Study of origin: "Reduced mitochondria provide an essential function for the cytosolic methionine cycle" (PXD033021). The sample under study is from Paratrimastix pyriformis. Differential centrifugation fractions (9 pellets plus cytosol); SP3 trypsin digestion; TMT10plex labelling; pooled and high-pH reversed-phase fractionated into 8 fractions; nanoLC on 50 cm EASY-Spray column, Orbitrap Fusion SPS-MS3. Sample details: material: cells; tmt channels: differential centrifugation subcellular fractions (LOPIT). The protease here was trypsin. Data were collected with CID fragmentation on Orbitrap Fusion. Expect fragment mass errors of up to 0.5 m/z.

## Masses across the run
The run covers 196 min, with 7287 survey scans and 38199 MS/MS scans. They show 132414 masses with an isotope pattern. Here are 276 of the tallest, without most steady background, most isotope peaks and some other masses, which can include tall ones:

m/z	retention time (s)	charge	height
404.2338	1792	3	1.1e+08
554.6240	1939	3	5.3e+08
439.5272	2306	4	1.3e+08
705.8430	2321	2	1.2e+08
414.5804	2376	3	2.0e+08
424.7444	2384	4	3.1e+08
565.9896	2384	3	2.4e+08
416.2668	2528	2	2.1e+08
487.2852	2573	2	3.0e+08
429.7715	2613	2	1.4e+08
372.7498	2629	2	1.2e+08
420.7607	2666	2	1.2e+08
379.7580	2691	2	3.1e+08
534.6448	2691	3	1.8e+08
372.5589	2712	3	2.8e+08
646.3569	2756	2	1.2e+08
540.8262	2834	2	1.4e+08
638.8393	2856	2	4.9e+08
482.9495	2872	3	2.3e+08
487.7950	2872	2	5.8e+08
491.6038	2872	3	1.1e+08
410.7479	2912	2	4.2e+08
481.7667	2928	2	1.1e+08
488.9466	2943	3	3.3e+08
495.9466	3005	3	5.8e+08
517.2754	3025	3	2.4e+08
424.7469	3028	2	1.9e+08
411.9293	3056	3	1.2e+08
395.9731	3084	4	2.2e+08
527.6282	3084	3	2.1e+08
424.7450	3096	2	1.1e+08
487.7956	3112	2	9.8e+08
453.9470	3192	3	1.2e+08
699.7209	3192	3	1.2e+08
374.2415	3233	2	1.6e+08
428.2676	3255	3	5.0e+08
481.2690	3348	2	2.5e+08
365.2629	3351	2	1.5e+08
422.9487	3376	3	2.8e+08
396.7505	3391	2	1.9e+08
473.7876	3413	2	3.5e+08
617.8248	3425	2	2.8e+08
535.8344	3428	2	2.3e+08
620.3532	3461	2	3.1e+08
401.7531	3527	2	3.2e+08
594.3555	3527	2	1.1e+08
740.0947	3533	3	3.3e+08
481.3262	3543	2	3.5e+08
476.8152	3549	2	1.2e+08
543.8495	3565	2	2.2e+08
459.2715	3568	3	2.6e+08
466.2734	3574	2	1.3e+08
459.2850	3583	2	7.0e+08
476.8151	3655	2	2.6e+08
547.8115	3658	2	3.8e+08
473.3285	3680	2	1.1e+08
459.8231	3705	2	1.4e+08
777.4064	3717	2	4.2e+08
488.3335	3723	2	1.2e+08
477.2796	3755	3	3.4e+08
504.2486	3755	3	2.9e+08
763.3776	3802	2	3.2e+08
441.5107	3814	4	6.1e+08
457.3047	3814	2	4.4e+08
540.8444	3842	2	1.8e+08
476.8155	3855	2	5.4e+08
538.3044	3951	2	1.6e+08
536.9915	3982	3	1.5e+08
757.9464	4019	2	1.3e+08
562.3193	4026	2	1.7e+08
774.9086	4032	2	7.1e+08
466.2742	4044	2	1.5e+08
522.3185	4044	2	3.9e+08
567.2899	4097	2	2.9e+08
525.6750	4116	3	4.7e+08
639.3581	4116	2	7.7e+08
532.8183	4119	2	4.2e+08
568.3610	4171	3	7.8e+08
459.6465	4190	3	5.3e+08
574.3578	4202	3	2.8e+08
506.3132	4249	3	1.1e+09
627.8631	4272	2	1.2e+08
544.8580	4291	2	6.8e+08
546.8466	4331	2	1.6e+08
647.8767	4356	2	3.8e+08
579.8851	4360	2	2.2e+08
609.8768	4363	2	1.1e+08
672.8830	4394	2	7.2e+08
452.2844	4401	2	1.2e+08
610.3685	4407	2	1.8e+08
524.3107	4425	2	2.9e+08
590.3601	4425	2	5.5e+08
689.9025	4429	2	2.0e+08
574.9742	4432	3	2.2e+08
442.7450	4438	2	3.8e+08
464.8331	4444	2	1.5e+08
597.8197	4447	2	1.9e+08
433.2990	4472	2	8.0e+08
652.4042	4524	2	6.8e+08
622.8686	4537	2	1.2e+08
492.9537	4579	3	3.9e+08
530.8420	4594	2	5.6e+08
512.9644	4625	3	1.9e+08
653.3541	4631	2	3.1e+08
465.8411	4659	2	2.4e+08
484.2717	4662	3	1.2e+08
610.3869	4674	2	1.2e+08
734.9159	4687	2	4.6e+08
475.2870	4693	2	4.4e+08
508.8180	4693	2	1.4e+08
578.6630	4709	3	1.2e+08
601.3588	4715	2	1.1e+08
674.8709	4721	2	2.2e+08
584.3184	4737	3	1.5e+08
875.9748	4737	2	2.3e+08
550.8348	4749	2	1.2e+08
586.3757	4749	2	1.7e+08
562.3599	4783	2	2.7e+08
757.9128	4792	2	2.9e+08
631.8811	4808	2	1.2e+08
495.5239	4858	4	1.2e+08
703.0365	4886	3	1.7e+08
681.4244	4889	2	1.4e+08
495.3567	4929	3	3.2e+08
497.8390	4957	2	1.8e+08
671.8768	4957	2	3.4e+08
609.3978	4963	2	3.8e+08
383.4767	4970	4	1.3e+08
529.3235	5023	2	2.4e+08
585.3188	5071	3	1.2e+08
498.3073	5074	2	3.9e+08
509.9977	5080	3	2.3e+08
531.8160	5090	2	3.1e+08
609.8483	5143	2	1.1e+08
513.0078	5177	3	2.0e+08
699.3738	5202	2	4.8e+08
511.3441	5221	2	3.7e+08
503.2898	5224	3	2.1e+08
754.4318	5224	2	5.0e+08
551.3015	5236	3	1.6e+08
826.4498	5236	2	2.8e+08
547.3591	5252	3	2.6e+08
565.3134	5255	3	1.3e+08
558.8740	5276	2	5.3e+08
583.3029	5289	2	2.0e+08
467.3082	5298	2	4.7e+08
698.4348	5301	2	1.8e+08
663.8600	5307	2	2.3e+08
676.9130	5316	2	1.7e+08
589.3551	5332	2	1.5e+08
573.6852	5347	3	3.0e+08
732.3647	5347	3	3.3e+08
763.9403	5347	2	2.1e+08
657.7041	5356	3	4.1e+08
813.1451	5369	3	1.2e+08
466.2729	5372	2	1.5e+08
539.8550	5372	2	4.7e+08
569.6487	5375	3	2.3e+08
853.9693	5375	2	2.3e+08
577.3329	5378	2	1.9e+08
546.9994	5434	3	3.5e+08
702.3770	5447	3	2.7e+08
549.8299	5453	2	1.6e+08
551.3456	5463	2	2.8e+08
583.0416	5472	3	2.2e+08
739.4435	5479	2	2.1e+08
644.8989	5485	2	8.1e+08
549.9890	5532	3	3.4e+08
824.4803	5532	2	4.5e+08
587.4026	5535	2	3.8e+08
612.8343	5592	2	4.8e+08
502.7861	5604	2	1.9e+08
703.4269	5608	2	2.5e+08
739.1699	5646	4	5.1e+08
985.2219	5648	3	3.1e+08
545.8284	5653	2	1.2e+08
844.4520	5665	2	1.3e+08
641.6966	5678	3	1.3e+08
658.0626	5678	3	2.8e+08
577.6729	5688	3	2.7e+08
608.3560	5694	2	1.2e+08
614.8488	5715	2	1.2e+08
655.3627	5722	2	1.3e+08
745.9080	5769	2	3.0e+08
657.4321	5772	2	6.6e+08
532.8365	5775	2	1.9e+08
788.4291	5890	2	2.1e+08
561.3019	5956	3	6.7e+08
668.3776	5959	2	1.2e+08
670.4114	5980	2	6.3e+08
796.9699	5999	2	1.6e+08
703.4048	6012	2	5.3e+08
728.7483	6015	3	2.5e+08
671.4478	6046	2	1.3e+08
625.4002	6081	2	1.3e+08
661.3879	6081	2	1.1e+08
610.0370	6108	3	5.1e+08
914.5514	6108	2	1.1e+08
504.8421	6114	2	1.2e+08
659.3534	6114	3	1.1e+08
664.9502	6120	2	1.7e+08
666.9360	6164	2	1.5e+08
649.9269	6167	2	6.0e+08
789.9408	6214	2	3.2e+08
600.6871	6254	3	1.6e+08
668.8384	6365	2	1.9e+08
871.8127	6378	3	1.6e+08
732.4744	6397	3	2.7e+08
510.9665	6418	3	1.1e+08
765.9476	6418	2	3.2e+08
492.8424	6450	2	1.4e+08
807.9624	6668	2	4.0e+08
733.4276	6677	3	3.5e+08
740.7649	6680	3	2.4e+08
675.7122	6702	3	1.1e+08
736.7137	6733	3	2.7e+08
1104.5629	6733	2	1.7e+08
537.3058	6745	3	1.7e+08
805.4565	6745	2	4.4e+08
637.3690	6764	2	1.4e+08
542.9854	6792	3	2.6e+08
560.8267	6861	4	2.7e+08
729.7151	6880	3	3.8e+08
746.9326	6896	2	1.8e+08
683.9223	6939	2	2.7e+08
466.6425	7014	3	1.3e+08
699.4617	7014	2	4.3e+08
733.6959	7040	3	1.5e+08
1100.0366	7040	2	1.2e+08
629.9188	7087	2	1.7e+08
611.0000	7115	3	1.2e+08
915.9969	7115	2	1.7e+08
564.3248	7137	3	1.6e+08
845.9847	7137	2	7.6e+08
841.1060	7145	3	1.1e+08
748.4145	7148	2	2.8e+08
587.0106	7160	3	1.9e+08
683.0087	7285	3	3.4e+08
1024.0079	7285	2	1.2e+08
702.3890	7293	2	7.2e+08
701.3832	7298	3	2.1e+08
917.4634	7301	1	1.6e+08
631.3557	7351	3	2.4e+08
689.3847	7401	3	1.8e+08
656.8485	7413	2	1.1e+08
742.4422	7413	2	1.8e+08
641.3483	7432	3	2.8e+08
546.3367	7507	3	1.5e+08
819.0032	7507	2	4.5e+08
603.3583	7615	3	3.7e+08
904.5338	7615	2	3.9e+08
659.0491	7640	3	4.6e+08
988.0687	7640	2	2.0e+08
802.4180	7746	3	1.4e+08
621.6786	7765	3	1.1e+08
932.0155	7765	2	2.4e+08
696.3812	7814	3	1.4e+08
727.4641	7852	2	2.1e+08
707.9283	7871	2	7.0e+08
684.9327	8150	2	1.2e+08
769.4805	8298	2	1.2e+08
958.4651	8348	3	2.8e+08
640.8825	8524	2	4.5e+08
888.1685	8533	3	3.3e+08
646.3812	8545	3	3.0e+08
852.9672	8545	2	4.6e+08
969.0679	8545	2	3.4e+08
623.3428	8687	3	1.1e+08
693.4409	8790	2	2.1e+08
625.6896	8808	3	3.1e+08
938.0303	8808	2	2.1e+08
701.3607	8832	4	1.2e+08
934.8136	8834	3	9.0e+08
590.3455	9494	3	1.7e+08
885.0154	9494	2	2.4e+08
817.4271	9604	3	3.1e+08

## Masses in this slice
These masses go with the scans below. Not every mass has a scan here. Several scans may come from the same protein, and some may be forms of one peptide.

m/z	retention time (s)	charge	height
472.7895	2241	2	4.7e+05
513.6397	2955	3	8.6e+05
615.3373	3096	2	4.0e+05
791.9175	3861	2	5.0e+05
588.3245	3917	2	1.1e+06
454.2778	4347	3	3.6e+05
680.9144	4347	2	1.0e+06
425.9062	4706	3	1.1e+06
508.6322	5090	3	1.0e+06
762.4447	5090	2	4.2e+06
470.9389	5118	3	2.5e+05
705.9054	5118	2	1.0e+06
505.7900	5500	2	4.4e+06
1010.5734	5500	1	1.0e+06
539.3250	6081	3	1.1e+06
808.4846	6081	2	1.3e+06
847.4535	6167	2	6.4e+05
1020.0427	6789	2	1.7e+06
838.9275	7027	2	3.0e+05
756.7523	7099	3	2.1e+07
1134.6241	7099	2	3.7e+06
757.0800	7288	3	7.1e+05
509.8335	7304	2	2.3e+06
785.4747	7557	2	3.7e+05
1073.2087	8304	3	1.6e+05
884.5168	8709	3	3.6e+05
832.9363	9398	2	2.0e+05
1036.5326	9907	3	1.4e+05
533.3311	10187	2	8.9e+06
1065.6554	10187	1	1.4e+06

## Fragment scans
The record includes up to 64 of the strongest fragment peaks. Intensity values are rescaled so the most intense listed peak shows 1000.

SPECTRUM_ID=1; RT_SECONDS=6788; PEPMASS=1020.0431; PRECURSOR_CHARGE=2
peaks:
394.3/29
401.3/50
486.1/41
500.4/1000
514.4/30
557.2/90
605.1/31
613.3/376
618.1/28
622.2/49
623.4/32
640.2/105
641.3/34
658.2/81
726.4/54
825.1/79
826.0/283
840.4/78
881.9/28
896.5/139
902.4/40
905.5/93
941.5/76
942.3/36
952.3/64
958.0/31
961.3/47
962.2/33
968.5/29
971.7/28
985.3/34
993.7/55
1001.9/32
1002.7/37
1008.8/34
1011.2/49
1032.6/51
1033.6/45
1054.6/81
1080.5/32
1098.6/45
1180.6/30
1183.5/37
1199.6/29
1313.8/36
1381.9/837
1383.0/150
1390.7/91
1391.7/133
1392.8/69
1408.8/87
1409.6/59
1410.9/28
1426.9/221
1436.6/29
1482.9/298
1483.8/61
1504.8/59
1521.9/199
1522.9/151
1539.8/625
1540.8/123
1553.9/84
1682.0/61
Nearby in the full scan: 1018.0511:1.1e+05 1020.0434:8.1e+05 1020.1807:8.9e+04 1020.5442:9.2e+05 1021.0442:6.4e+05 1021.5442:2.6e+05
Call: TQQQATPTELTNLLPERV
Certainty: firm
Marked peaks: 500.4 = y4, 613.3 = y5, 726.4 = y6, 840.4 = y7, 941.5 = y8, 1054.6 = y9, 1381.9 = y12, 1482.9 = y13, 1553.9 = y14, 1682.0 = y15, 905.5 = y16(2+), 486.1 = b4, 557.2 = b5, 658.2 = b6, 985.3 = b9, 1098.6 = b10, 1199.6 = b11, 1313.8 = b12, 1426.9 = b13, 1539.8 = b14, 896.5 = y16-H2O(2+), 640.2 = b6-H2O, 968.5 = b9-NH3, 1080.5 = b10-H2O, 1408.8 = b13-H2O, 1521.9 = b14-H2O, 1011.2 = p-H2O(2+), 942.3 = y8 isotope, 1383.0 = y12 isotope, 1483.8 = y13 isotope, 1522.9 = b14-H2O isotope, 1540.8 = b14 isotope

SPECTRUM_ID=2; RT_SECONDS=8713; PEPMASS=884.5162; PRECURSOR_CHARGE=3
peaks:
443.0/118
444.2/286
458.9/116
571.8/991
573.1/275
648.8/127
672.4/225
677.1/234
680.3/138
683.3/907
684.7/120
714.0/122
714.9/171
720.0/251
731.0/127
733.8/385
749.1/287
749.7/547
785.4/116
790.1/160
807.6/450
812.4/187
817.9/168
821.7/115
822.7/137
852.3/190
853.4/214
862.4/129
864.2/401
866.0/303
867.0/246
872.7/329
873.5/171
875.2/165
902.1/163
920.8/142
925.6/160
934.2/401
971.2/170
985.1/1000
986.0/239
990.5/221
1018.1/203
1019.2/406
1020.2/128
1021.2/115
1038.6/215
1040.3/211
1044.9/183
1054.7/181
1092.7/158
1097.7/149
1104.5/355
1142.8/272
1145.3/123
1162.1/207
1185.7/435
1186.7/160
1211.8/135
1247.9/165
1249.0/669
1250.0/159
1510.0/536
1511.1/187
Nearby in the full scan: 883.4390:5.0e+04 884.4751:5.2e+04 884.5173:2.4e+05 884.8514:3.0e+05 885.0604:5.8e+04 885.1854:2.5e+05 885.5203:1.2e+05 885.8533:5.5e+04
Call: [+229.1629]-VDEVLK[+229.1629]PGGIFILEPQPWR
Certainty: firm
Marked peaks: 683.3 = y5, 812.4 = y6, 925.6 = y7, 1038.6 = y8, 1185.7 = y9, 1510.0 = y13, 934.2 = y14(2+), 990.5 = y15(2+), 1040.3 = y16(2+), 1104.5 = y17(2+), 1162.1 = y18(2+), 444.2 = b2, 672.4 = b4, 785.4 = b5, 1142.8 = b6, 571.8 = b6(2+), 733.8 = b10(2+), 807.6 = b11(2+), 864.2 = b12(2+), 920.8 = b13(2+), 985.1 = b14(2+), 1097.7 = b16(2+), 1186.7 = y9 isotope, 1511.1 = y13 isotope

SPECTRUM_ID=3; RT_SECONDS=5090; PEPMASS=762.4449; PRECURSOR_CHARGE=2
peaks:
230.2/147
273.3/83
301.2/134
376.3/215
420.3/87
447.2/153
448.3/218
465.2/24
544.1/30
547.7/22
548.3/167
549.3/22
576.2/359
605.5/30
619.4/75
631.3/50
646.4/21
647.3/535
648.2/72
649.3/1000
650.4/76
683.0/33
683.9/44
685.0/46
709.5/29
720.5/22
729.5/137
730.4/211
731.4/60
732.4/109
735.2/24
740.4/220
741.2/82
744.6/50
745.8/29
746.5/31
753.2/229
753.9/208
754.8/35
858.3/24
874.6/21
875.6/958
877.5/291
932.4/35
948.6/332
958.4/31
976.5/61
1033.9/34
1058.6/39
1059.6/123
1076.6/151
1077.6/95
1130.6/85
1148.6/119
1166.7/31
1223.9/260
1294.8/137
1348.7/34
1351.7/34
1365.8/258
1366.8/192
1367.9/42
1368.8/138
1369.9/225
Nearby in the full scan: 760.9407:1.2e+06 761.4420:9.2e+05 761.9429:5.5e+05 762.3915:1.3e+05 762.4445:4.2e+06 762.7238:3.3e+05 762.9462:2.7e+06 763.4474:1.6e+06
Call: [+229.1629]-AFQAIDTTAK[+229.1629]
Certainty: firm
Marked peaks: 376.3 = y1, 447.2 = y2, 649.3 = y4, 877.5 = y6, 948.6 = y7, 1076.6 = y8, 1223.9 = y9, 301.2 = b1, 448.3 = b2, 576.2 = b3, 647.3 = b4, 875.6 = b6, 976.5 = b7, 1148.6 = b9, 631.3 = y4-H2O, 746.5 = y5-H2O, 1058.6 = y8-H2O, 858.3 = b6-NH3, 1130.6 = b9-H2O, 273.3 = a1, 420.3 = a2, 619.4 = a4, 732.4 = a5, 548.3 = y3 or a3, 1059.6 = b8-H2O or y8-NH3, 753.2 = p-H2O(2+), 648.2 = b4 isotope, 650.4 = y4 isotope

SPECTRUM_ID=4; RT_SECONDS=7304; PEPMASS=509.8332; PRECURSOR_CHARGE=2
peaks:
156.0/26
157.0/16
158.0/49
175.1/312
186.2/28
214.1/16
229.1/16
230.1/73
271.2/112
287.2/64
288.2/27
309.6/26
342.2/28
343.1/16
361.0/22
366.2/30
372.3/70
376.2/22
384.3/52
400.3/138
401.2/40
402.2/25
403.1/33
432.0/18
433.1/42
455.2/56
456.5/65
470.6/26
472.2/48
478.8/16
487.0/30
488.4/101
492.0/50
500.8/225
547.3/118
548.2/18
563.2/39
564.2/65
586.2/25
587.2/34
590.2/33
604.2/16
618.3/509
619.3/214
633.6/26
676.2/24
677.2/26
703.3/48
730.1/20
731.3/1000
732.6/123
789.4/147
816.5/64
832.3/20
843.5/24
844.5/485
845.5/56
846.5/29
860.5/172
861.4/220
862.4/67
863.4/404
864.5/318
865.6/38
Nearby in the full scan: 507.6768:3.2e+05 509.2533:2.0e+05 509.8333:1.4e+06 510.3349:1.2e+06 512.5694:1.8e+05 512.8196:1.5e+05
Call: [+229.1629]-GIFALLR
Certainty: firm
Marked peaks: 175.1 = y1, 288.2 = y2, 472.2 = y4, 619.3 = y5, 732.6 = y6, 287.2 = b1, 400.3 = b2, 547.3 = b3, 618.3 = b4, 731.3 = b5, 844.5 = b6, 271.2 = y2-NH3, 384.3 = y3-NH3, 455.2 = y4-NH3, 372.3 = a2, 816.5 = a6, 500.8 = p-H2O(2+), 548.2 = b3 isotope, 845.5 = b6 isotope

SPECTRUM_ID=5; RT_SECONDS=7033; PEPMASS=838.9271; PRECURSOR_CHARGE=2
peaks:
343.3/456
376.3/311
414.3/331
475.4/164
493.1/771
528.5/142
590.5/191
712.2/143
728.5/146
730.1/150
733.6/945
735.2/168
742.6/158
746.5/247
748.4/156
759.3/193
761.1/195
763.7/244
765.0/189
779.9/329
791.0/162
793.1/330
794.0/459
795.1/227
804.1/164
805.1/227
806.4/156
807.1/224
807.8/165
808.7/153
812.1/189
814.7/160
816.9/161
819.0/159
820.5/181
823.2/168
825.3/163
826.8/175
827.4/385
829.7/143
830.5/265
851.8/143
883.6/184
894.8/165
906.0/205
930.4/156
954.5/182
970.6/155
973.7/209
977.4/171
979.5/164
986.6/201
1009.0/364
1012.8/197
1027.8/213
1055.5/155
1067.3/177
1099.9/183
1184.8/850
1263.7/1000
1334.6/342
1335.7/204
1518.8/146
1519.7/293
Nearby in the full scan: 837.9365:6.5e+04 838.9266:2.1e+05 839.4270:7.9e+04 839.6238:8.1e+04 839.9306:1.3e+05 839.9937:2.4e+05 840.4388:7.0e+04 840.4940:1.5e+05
Call: [+229.1629]-LAPVLC[+57.0215]WDGTC[+57.0215]R
Certainty: firm
Marked peaks: 493.1 = y4, 954.5 = y7, 1067.3 = y8, 1263.7 = y10, 1334.6 = y11, 343.3 = b1, 414.3 = b2, 883.6 = b6, 1184.8 = b8, 829.7 = p-H2O(2+), 1335.7 = y11 isotope

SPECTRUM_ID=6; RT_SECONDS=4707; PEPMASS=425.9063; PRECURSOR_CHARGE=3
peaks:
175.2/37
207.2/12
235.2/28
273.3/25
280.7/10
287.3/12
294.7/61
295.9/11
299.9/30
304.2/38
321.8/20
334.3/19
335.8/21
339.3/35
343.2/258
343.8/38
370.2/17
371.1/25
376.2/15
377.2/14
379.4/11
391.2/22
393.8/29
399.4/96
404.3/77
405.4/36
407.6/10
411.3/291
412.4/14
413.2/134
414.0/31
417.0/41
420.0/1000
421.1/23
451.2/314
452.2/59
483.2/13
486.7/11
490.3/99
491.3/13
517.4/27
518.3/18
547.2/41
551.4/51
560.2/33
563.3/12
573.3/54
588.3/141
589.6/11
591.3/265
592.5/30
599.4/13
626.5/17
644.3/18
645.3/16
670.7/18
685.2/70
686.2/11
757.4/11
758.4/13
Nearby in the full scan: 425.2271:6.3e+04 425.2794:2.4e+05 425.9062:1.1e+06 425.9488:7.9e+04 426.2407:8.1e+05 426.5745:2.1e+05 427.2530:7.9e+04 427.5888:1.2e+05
Call: [+229.1629]-LFTPHFER
Certainty: firm
Marked peaks: 175.2 = y1, 304.2 = y2, 451.2 = y3, 588.3 = y4, 294.7 = y4(2+), 685.2 = y5, 393.8 = y6(2+), 490.3 = b2, 591.3 = b3, 413.2 = b5(2+), 551.4 = b7(2+), 573.3 = b3-H2O, 343.2 = y5(2+) or b1, 420.0 = p-H2O(3+), 452.2 = y3 isotope, 491.3 = b2 isotope, 592.5 = b3 isotope, 686.2 = y5 isotope

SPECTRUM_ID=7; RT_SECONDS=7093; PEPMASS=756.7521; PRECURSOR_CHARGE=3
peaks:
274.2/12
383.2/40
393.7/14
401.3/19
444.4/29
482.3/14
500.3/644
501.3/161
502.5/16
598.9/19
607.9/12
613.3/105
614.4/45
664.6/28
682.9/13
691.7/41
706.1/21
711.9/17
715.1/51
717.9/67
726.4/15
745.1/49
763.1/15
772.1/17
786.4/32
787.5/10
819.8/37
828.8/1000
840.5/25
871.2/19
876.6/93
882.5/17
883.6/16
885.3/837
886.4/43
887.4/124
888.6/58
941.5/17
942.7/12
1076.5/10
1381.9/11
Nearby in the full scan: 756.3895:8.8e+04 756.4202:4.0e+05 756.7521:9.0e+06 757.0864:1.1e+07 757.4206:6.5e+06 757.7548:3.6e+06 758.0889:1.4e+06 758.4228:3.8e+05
Relative to scan 1, the neutral mass is about 229.16 Da heavier. Recurring here: scan 1's y4, y5, y6, y7 and y8. Moved by the same mass: scan 1's b5 to 786.4, b6 to 887.4.
Call: [+229.1629]-TQQQATPTELTNLLPERV
Certainty: firm
Marked peaks: 500.3 = y4, 613.3 = y5, 726.4 = y6, 840.5 = y7, 941.5 = y8, 691.7 = y12(2+), 786.4 = b5, 887.4 = b6, 444.4 = b6(2+), 664.6 = b10(2+), 715.1 = b11(2+), 828.8 = b13(2+), 885.3 = b14(2+), 706.1 = b11-H2O(2+), 501.3 = y4 isotope, 614.4 = y5 isotope, 787.5 = b5 isotope, 942.7 = y8 isotope

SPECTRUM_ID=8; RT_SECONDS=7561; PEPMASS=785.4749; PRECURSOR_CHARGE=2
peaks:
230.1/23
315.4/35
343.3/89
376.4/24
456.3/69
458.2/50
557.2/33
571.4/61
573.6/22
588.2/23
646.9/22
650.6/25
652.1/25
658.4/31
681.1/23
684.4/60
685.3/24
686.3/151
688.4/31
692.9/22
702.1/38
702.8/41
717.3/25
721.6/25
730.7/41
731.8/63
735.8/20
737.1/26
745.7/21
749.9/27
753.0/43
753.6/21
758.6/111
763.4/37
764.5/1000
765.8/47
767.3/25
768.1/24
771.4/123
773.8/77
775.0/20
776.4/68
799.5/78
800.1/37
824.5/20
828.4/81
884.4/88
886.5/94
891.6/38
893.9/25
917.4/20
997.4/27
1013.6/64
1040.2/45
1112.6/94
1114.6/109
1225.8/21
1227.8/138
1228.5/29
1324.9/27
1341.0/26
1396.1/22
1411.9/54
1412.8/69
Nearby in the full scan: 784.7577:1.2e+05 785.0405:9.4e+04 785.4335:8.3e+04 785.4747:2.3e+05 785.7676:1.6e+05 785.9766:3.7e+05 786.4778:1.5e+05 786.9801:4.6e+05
Call: [+229.1629]-LLTEISPELVAR
Certainty: firm
Marked peaks: 458.2 = y4, 684.4 = y6, 771.4 = y7, 884.4 = y8, 1013.6 = y9, 1114.6 = y10, 1227.8 = y11, 343.3 = b1, 456.3 = b2, 686.3 = b4, 799.5 = b5, 886.5 = b6, 1112.6 = b8, 315.4 = a1, 658.4 = a4, 776.4 = p-H2O(2+), 685.3 = y6 isotope

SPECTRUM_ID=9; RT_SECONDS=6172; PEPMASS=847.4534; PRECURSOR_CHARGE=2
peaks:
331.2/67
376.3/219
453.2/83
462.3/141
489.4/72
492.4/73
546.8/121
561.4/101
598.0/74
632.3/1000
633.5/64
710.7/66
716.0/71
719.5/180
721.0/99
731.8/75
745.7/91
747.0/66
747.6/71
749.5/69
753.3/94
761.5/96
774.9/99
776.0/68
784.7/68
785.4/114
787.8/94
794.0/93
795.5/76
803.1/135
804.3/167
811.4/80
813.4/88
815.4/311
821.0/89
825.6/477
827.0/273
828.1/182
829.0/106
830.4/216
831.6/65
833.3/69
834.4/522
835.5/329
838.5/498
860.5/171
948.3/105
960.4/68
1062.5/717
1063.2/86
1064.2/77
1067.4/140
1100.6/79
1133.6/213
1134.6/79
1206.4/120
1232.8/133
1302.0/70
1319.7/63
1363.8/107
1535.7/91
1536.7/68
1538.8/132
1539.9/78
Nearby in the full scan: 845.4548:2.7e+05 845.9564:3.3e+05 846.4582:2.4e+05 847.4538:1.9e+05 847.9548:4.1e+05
Call: [+229.1629]-TMVGTDIDSGLISR
Certainty: firm
Marked peaks: 632.3 = y6, 747.6 = y7, 860.5 = y8, 1133.6 = y11, 1232.8 = y12, 1363.8 = y13, 331.2 = b1, 462.3 = b2, 561.4 = b3, 719.5 = b5, 834.4 = b6, 1062.5 = b8, 1206.4 = b10, 1319.7 = b11, 838.5 = p-H2O(2+), 835.5 = b6 isotope, 1134.6 = y11 isotope

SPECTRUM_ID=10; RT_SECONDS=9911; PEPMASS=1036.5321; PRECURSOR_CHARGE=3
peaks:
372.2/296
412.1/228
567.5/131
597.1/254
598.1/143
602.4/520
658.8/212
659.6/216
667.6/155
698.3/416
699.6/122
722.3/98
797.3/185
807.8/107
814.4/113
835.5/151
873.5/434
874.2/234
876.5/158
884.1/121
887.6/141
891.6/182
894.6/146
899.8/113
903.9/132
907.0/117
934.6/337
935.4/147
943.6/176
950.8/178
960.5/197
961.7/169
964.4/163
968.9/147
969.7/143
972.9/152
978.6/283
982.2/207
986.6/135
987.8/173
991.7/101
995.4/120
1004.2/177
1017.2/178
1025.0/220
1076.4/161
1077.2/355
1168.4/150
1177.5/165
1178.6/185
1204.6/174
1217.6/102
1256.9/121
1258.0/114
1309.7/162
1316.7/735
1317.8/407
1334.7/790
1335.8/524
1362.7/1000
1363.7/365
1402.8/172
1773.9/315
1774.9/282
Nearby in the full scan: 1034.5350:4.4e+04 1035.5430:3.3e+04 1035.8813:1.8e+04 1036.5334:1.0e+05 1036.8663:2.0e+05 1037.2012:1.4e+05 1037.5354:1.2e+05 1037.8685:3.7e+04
Call: [+229.1629]-TEDFIVEASIPSGGIPAAYYVTPQPQQ
Certainty: good
Marked peaks: 372.2 = y3, 698.3 = y6, 797.3 = y7, 960.5 = y8, 1362.7 = y12, 1773.9 = y17, 722.3 = b4, 835.5 = b5, 934.6 = b6, 1334.7 = b10, 873.5 = b15(2+), 1177.5 = y10-NH3, 1316.7 = b10-H2O, 935.4 = b6 isotope, 1317.8 = b10-H2O isotope, 1335.8 = b10 isotope, 1363.7 = y12 isotope, 1774.9 = y17 isotope

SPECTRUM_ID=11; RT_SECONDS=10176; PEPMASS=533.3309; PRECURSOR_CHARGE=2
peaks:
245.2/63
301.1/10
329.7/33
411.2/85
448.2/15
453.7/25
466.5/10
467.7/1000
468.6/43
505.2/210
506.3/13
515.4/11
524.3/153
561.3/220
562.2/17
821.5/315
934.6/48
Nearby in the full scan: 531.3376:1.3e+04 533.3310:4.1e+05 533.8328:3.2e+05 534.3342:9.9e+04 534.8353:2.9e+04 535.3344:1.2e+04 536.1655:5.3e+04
Call: [+229.1629]-AFIPYLL
Certainty: firm
Marked peaks: 245.2 = y2, 505.2 = y4, 301.1 = b1, 448.2 = b2, 561.3 = b3, 821.5 = b5, 934.6 = b6, 524.3 = p-H2O(2+), 506.3 = y4 isotope, 562.2 = b3 isotope

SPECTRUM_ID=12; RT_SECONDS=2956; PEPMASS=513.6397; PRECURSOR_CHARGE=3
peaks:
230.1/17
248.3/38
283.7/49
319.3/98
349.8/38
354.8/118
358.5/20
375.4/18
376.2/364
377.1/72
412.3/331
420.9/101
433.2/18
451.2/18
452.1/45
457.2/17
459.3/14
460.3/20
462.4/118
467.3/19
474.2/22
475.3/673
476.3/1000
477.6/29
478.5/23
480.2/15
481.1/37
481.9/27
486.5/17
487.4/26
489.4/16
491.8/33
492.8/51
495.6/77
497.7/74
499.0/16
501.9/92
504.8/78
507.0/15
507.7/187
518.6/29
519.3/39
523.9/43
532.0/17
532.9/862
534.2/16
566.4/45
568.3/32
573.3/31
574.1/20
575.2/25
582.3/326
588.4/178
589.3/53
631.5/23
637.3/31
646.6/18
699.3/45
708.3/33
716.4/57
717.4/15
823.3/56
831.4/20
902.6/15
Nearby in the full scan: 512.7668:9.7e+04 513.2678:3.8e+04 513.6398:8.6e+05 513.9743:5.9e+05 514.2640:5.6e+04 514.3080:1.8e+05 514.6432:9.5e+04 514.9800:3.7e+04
Call: [+229.1629]-QHAAADQLVK[+229.1629]
Certainty: firm
Marked peaks: 376.2 = y1, 475.3 = y2, 588.4 = y3, 716.4 = y4, 831.4 = y5, 487.4 = y7(2+), 566.4 = b3, 637.3 = b4, 319.3 = b4(2+), 708.3 = b5, 354.8 = b5(2+), 823.3 = b6, 412.3 = b6(2+), 476.3 = b7(2+), 532.9 = b8(2+), 582.3 = b9(2+), 507.7 = p-H2O(3+), 377.1 = y1 isotope, 589.3 = y3 isotope, 717.4 = y4 isotope

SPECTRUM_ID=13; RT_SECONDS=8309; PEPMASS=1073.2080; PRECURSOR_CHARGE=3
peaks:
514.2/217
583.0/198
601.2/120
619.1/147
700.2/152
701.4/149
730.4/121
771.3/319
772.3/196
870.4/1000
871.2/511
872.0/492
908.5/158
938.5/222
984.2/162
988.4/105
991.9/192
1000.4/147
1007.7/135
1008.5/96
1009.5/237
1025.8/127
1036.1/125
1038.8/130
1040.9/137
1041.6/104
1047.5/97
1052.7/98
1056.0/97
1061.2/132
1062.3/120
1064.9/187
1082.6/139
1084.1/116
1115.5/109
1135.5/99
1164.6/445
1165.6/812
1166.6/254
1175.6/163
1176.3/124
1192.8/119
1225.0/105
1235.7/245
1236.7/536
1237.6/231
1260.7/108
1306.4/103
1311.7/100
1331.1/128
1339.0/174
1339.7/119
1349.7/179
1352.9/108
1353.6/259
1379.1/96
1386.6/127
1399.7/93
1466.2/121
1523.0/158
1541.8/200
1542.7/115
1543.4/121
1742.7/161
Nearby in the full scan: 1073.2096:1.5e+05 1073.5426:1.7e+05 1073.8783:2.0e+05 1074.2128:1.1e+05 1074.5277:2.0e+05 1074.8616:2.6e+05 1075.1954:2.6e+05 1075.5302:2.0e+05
Call: [+229.1629]-WNAGIVPDGSDSIAEQIAPETHWPELR
Certainty: good
Marked peaks: 514.2 = y4, 700.2 = y5, 938.5 = y7, 1164.6 = y9, 583.0 = y9(2+), 1235.7 = y10, 601.2 = b3, 870.4 = b6, 1082.6 = b8, 1541.8 = b13, 991.9 = b17(2+), 1352.9 = b23(2+), 1466.2 = b25(2+), 1165.6 = y21-H2O(2+), 771.3 = b13(2+) or b5, 871.2 = b6 isotope, 1542.7 = b13 isotope

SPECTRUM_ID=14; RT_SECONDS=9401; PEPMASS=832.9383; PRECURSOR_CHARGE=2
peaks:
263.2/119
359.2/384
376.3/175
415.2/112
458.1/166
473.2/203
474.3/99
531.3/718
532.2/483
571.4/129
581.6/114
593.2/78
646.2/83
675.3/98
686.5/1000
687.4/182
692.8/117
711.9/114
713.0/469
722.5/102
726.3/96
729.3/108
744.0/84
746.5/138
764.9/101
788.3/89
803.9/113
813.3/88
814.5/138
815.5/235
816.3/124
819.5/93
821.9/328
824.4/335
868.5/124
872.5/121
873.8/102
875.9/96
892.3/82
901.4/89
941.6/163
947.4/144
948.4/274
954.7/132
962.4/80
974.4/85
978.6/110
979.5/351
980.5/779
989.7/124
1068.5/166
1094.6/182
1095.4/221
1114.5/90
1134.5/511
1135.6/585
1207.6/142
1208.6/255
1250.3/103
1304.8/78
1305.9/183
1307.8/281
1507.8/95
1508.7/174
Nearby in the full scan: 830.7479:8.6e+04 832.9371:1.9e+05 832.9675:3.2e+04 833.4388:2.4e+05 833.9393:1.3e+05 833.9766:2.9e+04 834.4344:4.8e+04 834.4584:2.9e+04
Call: [+229.1629]-EVIDWFDVAWR
Certainty: firm
Marked peaks: 531.3 = y4, 646.2 = y5, 979.5 = y7, 1094.6 = y8, 1207.6 = y9, 359.2 = b1, 458.1 = b2, 571.4 = b3, 686.5 = b4, 872.5 = b5, 1134.5 = b7, 1304.8 = b9, 415.2 = y3-NH3, 962.4 = y7-NH3, 824.4 = p-H2O(2+), 687.4 = b4 isotope

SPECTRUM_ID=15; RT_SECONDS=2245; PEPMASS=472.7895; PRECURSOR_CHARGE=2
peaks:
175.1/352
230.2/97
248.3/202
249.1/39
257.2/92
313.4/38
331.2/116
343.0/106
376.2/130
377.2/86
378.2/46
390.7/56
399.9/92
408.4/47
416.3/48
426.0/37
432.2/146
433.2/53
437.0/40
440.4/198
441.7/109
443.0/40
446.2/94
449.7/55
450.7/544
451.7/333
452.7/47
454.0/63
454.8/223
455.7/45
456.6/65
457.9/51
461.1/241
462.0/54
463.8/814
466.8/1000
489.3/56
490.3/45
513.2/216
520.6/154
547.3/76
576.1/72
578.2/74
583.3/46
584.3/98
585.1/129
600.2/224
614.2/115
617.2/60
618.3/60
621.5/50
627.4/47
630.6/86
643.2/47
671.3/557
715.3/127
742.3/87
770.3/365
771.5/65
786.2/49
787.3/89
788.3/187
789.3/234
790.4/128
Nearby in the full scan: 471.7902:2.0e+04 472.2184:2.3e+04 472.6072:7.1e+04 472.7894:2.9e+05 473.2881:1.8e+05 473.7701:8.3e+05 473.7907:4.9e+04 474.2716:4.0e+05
Call: unassigned

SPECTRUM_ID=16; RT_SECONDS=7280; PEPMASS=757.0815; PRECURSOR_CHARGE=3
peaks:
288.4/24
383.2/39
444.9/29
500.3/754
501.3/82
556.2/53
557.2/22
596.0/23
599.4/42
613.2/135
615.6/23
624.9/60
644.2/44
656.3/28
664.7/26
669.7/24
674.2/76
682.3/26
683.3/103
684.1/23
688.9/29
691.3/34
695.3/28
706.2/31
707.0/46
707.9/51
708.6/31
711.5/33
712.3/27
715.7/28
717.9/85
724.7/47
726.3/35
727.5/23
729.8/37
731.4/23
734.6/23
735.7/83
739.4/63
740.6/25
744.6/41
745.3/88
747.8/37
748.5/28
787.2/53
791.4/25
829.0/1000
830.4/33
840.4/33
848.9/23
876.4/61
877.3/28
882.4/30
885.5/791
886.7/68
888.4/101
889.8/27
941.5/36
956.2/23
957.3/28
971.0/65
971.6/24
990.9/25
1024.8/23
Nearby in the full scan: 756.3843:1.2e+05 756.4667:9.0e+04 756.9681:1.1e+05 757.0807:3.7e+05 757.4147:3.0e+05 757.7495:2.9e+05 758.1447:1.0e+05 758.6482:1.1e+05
Call: [+229.1629]-TQQQ[+0.9840]ATPTELTNLLPERV
Certainty: speculative
Alternatives: [+229.1629]-TQ[+0.9840]QQATPTELTNLLPERV - speculative; [+229.1629]-TQQ[+0.9840]QATPTELTNLLPERV - speculative
The site of the modification is ambiguous.
Marked peaks, taking the likeliest candidate: 500.3 = y4, 613.2 = y5, 726.3 = y6, 840.4 = y7, 941.5 = y8, 787.2 = b5, 888.4 = b6, 829.0 = b13(2+), 885.5 = b14(2+), 501.3 = y4 isotope

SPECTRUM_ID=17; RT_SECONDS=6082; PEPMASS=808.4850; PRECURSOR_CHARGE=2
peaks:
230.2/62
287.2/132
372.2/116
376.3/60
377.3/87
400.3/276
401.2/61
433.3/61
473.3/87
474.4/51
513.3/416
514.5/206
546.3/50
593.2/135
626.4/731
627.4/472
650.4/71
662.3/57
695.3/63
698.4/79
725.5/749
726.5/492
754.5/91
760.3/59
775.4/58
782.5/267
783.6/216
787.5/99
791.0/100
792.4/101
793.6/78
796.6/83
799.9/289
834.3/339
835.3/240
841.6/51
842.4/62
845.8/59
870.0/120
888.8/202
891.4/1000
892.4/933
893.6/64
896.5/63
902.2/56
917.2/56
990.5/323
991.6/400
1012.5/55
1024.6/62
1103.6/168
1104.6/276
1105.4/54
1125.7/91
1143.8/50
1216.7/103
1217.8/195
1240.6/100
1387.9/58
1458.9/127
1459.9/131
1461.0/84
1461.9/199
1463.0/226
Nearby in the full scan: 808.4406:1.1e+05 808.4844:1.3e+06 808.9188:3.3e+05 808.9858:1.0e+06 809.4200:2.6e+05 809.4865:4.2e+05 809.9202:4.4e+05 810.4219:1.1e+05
Call: [+229.1629]-GILLVGPSGC[+57.0215]GK[+229.1629]
Certainty: firm
Marked peaks: 376.3 = y1, 433.3 = y2, 593.2 = y3, 650.4 = y4, 834.3 = y6, 891.4 = y7, 990.5 = y8, 1103.6 = y9, 1216.7 = y10, 287.2 = b1, 400.3 = b2, 513.3 = b3, 626.4 = b4, 725.5 = b5, 782.5 = b6, 1240.6 = b11, 372.2 = a2, 754.5 = a6, 401.2 = b2 isotope

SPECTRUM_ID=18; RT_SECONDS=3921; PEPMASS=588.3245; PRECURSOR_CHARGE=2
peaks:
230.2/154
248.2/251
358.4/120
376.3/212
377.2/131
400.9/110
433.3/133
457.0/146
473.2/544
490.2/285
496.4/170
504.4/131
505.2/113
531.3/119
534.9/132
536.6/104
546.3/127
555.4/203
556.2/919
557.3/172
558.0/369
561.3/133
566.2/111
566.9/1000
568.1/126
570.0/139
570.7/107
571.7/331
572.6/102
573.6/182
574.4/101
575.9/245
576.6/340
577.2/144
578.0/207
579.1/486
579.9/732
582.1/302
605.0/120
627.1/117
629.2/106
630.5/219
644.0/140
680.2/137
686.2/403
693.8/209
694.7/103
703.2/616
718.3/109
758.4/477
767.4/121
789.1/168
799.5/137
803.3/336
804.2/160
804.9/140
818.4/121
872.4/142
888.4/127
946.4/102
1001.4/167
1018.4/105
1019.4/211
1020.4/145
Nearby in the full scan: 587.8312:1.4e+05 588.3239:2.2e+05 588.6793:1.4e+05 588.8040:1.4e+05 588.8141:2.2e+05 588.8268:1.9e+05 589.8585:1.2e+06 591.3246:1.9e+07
Call: [+229.1629]-QVNDLMAR
Certainty: firm
Marked peaks: 490.2 = y4, 818.4 = y7, 358.4 = b1, 686.2 = b4, 799.5 = b5, 1001.4 = b7, 579.1 = p-H2O(2+)

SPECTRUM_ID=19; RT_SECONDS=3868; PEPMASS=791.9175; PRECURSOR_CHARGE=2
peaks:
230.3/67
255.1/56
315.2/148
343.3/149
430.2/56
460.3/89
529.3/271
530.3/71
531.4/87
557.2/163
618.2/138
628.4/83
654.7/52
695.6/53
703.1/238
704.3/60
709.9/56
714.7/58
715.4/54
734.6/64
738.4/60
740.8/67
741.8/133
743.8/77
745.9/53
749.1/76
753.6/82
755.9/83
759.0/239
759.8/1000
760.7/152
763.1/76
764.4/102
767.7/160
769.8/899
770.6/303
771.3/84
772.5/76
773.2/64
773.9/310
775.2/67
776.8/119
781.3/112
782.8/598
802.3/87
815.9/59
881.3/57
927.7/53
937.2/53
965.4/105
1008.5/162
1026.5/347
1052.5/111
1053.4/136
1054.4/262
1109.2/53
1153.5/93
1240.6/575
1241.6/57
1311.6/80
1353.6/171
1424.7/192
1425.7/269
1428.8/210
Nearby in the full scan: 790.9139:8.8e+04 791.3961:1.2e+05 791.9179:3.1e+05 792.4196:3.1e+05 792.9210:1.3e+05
Call: [+229.1629]-LSTSYSSAPSTPR
Certainty: firm
Marked peaks: 460.3 = y4, 557.2 = y5, 628.4 = y6, 715.4 = y7, 802.3 = y8, 965.4 = y9, 1052.5 = y10, 1153.5 = y11, 1240.6 = y12, 343.3 = b1, 430.2 = b2, 531.4 = b3, 781.3 = b5, 1026.5 = b8, 1311.6 = b11, 255.1 = y2-NH3, 764.4 = b5-NH3, 1008.5 = b8-H2O, 315.2 = a1, 782.8 = p-H2O(2+), 1241.6 = y12 isotope

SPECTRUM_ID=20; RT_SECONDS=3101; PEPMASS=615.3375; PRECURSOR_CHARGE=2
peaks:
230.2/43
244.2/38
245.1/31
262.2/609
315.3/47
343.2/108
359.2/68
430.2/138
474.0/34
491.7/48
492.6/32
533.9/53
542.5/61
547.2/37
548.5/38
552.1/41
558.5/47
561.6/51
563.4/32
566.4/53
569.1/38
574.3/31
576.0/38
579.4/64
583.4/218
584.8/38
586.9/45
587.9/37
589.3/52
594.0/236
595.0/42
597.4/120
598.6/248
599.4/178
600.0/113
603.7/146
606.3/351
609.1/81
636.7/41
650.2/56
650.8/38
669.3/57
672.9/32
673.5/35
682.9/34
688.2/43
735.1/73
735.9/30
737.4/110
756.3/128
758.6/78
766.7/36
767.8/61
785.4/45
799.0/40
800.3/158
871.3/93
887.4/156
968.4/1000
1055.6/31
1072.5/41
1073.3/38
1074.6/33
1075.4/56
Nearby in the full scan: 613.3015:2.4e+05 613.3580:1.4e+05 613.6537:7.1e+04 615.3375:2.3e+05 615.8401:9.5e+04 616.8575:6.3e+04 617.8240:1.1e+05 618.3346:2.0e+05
Call: [+229.1629]-LSPAASPDSR
Certainty: fair
Marked peaks: 262.2 = y2, 800.3 = y8, 887.4 = y9, 343.2 = b1, 430.2 = b2, 669.3 = b5, 756.3 = b6, 968.4 = b8, 1055.6 = b9, 244.2 = y2-H2O, 359.2 = y3-H2O, 315.3 = a1, 606.3 = p-H2O(2+)

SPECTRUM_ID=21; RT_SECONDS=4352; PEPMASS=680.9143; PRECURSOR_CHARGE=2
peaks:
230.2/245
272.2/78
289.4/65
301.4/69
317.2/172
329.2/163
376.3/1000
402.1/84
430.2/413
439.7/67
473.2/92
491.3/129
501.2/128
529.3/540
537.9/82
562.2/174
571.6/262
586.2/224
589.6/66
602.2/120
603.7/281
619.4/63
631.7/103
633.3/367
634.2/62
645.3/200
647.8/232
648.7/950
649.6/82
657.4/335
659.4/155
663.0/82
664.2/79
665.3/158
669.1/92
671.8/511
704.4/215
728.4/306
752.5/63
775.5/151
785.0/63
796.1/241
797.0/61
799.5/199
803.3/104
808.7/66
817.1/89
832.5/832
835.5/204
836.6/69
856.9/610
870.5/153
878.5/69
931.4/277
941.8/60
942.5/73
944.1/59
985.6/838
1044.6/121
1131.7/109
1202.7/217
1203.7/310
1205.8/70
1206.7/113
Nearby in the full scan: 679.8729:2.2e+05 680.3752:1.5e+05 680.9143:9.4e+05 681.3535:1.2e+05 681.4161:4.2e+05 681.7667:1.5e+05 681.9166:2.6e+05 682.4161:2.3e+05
Call: [+229.1629]-SLVGAAAADK[+229.1629]
Certainty: firm
Marked peaks: 376.3 = y1, 491.3 = y2, 562.2 = y3, 633.3 = y4, 704.4 = y5, 775.5 = y6, 832.5 = y7, 931.4 = y8, 1044.6 = y9, 317.2 = b1, 430.2 = b2, 529.3 = b3, 586.2 = b4, 657.4 = b5, 728.4 = b6, 799.5 = b7, 870.5 = b8, 985.6 = b9, 473.2 = y2-H2O, 402.1 = a2, 501.2 = a3, 671.8 = p-H2O(2+), 634.2 = y4 isotope

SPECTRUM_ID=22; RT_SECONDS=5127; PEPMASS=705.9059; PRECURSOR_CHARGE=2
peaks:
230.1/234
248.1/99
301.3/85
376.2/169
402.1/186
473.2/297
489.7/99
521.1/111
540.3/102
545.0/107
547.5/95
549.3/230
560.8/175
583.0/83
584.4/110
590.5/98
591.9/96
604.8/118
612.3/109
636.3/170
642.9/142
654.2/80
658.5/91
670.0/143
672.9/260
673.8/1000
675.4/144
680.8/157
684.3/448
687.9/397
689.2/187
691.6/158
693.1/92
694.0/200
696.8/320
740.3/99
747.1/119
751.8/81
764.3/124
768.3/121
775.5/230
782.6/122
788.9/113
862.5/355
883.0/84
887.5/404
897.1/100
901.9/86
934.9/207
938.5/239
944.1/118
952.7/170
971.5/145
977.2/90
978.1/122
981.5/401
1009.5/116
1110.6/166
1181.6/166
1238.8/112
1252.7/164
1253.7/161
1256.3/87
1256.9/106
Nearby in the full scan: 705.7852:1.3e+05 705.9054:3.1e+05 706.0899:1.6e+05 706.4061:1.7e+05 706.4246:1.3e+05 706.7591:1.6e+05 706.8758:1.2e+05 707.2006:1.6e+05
Call: [+229.1629]-ATFPEYPK[+229.1629]
Certainty: firm
Marked peaks: 376.2 = y1, 473.2 = y2, 636.3 = y3, 862.5 = y5, 1009.5 = y6, 1110.6 = y7, 301.3 = b1, 402.1 = b2, 549.3 = b3, 775.5 = b5, 938.5 = b6, 696.8 = p-H2O(2+)

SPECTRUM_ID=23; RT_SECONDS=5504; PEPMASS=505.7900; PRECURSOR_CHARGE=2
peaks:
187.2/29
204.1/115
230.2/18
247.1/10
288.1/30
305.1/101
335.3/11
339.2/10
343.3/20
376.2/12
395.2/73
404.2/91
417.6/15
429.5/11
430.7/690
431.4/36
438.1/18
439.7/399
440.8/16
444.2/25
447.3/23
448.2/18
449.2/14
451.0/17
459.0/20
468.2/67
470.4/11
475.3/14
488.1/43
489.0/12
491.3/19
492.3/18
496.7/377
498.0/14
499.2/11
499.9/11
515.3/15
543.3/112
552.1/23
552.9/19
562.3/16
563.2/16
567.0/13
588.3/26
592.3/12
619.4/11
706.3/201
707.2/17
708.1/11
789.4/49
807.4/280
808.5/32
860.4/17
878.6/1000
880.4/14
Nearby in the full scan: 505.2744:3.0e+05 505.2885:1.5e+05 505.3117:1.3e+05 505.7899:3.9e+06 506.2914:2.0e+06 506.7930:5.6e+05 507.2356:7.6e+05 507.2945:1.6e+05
Call: [+229.1629]-LTVYTAN
Certainty: firm
Marked peaks: 204.1 = y2, 305.1 = y3, 468.2 = y4, 343.3 = b1, 444.2 = b2, 543.3 = b3, 706.3 = b4, 807.4 = b5, 878.6 = b6, 187.2 = y2-NH3, 288.1 = y3-NH3, 789.4 = b5-H2O, 496.7 = p-H2O(2+), 707.2 = b4 isotope, 808.5 = b5 isotope

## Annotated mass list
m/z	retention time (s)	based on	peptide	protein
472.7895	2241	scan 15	unlabelled	-
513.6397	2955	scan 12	[+229.1629]-QHAAADQLVK[+229.1629]	PH domain-containing protein (A0ABQ8UWR7)
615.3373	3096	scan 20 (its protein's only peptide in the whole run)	[+229.1629]-LSPAASPDSR (uncertain)	Adp-ribosylation factor gtpase-activating protein agd8 (A0ABQ8U608), if the peptide is right (rests on one peptide)
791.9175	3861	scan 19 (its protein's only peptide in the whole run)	[+229.1629]-LSTSYSSAPSTPR	Uncharacterized protein (A0ABQ8UEF0) (rests on one peptide)
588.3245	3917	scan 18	[+229.1629]-QVNDLMAR	PH domain-containing protein (A0ABQ8UWR7)
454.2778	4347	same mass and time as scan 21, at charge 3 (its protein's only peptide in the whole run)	[+229.1629]-SLVGAAAADK[+229.1629]	Phospholipase D (A0ABQ8UET4) (rests on one peptide)
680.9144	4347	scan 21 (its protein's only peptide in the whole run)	[+229.1629]-SLVGAAAADK[+229.1629]	Phospholipase D (A0ABQ8UET4) (rests on one peptide)
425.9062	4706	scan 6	[+229.1629]-LFTPHFER	F-box domain-containing protein (A0ABQ8UTB3)
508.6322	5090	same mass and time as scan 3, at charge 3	[+229.1629]-AFQAIDTTAK[+229.1629]	Uncharacterized protein (A0ABQ8UK46)
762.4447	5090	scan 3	[+229.1629]-AFQAIDTTAK[+229.1629]	Uncharacterized protein (A0ABQ8UK46)
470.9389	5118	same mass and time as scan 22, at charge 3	[+229.1629]-ATFPEYPK[+229.1629]	3-oxo-5-alpha-steroid 4-dehydrogenase (A0ABQ8UIW7)
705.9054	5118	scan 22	[+229.1629]-ATFPEYPK[+229.1629]	3-oxo-5-alpha-steroid 4-dehydrogenase (A0ABQ8UIW7)
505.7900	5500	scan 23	[+229.1629]-LTVYTAN	MIP plasma membrane transporter (A0ABQ8UVS4)
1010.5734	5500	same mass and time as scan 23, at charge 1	[+229.1629]-LTVYTAN	MIP plasma membrane transporter (A0ABQ8UVS4)
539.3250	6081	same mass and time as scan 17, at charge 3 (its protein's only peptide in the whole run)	[+229.1629]-GILLVGPSGC[+57.0215]GK[+229.1629]	Ribosome biogenesis ATPase RIX7 (A0ABQ8US64) (rests on one peptide)
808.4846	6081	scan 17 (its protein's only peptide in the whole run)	[+229.1629]-GILLVGPSGC[+57.0215]GK[+229.1629]	Ribosome biogenesis ATPase RIX7 (A0ABQ8US64) (rests on one peptide)
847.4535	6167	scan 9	[+229.1629]-TMVGTDIDSGLISR	RNA methyltransferase (A0ABQ8US94)
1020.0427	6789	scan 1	TQQQATPTELTNLLPERV	MIP plasma membrane transporter (A0ABQ8UVS4)
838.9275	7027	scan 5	[+229.1629]-LAPVLC[+57.0215]WDGTC[+57.0215]R	Low-density lipoprotein receptor-related protein (A0ABQ8UCE5)
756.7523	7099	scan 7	[+229.1629]-TQQQATPTELTNLLPERV	MIP plasma membrane transporter (A0ABQ8UVS4)
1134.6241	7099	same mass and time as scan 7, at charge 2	[+229.1629]-TQQQATPTELTNLLPERV	MIP plasma membrane transporter (A0ABQ8UVS4)
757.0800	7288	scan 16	[+229.1629]-TQQQ[+0.9840]ATPTELTNLLPERV (site uncertain)	MIP plasma membrane transporter (A0ABQ8UVS4)
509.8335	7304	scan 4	[+229.1629]-GIFALLR	F-box domain-containing protein (A0ABQ8UTB3)
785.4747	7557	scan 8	[+229.1629]-LLTEISPELVAR	Low-density lipoprotein receptor-related protein (A0ABQ8UCE5)
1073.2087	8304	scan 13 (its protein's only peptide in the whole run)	[+229.1629]-WNAGIVPDGSDSIAEQIAPETHWPELR	Diphosphomevalonate decarboxylase (A0ABQ8USU2) (rests on one peptide)
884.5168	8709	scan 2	[+229.1629]-VDEVLK[+229.1629]PGGIFILEPQPWR	RNA methyltransferase (A0ABQ8US94)
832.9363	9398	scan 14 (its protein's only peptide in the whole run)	[+229.1629]-EVIDWFDVAWR	YeeE/YedE family protein (A0ABQ8U5N7) (rests on one peptide)
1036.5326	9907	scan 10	[+229.1629]-TEDFIVEASIPSGGIPAAYYVTPQPQQ	Uncharacterized protein (A0ABQ8UK46)
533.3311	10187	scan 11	[+229.1629]-AFIPYLL	3-oxo-5-alpha-steroid 4-dehydrogenase (A0ABQ8UIW7)
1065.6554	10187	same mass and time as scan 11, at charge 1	[+229.1629]-AFIPYLL	3-oxo-5-alpha-steroid 4-dehydrogenase (A0ABQ8UIW7)

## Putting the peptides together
- Scans 1, 7, 16 and 23: 2 peptides of MIP plasma membrane transporter (PAPYR_2035, A0ABQ8UVS4). These scans cover residues 222-228 and 303-320 of its 320 residues.
- Scans 2 and 9: 2 peptides of RNA methyltransferase (PAPYR_3608, A0ABQ8US94). These scans cover residues 101-114 and 587-605 of its 813 residues.
- Scans 3 and 10: 2 peptides of Uncharacterized protein (PAPYR_4327, A0ABQ8UK46). These scans cover residues 28-37 and 175-201 of its 278 residues.
- Scans 4 and 6: 2 peptides of F-box domain-containing protein (PAPYR_993, A0ABQ8UTB3). These scans cover residues 366-372 and 422-429 of its 1094 residues.
- Scans 5 and 8: 2 peptides of Low-density lipoprotein receptor-related protein (PAPYR_7677, A0ABQ8UCE5). These scans cover residues 7134-7145 and 8902-8913 of its 9466 residues.
- Scans 11 and 22: 2 peptides of 3-oxo-5-alpha-steroid 4-dehydrogenase (PAPYR_6555, A0ABQ8UIW7). These scans cover residues 234-241 and 245-251 of its 251 residues.
- Scans 12 and 18: 2 peptides of PH domain-containing protein (PAPYR_1383, A0ABQ8UWR7). These scans cover residues 406-413 and 842-851 of its 1460 residues.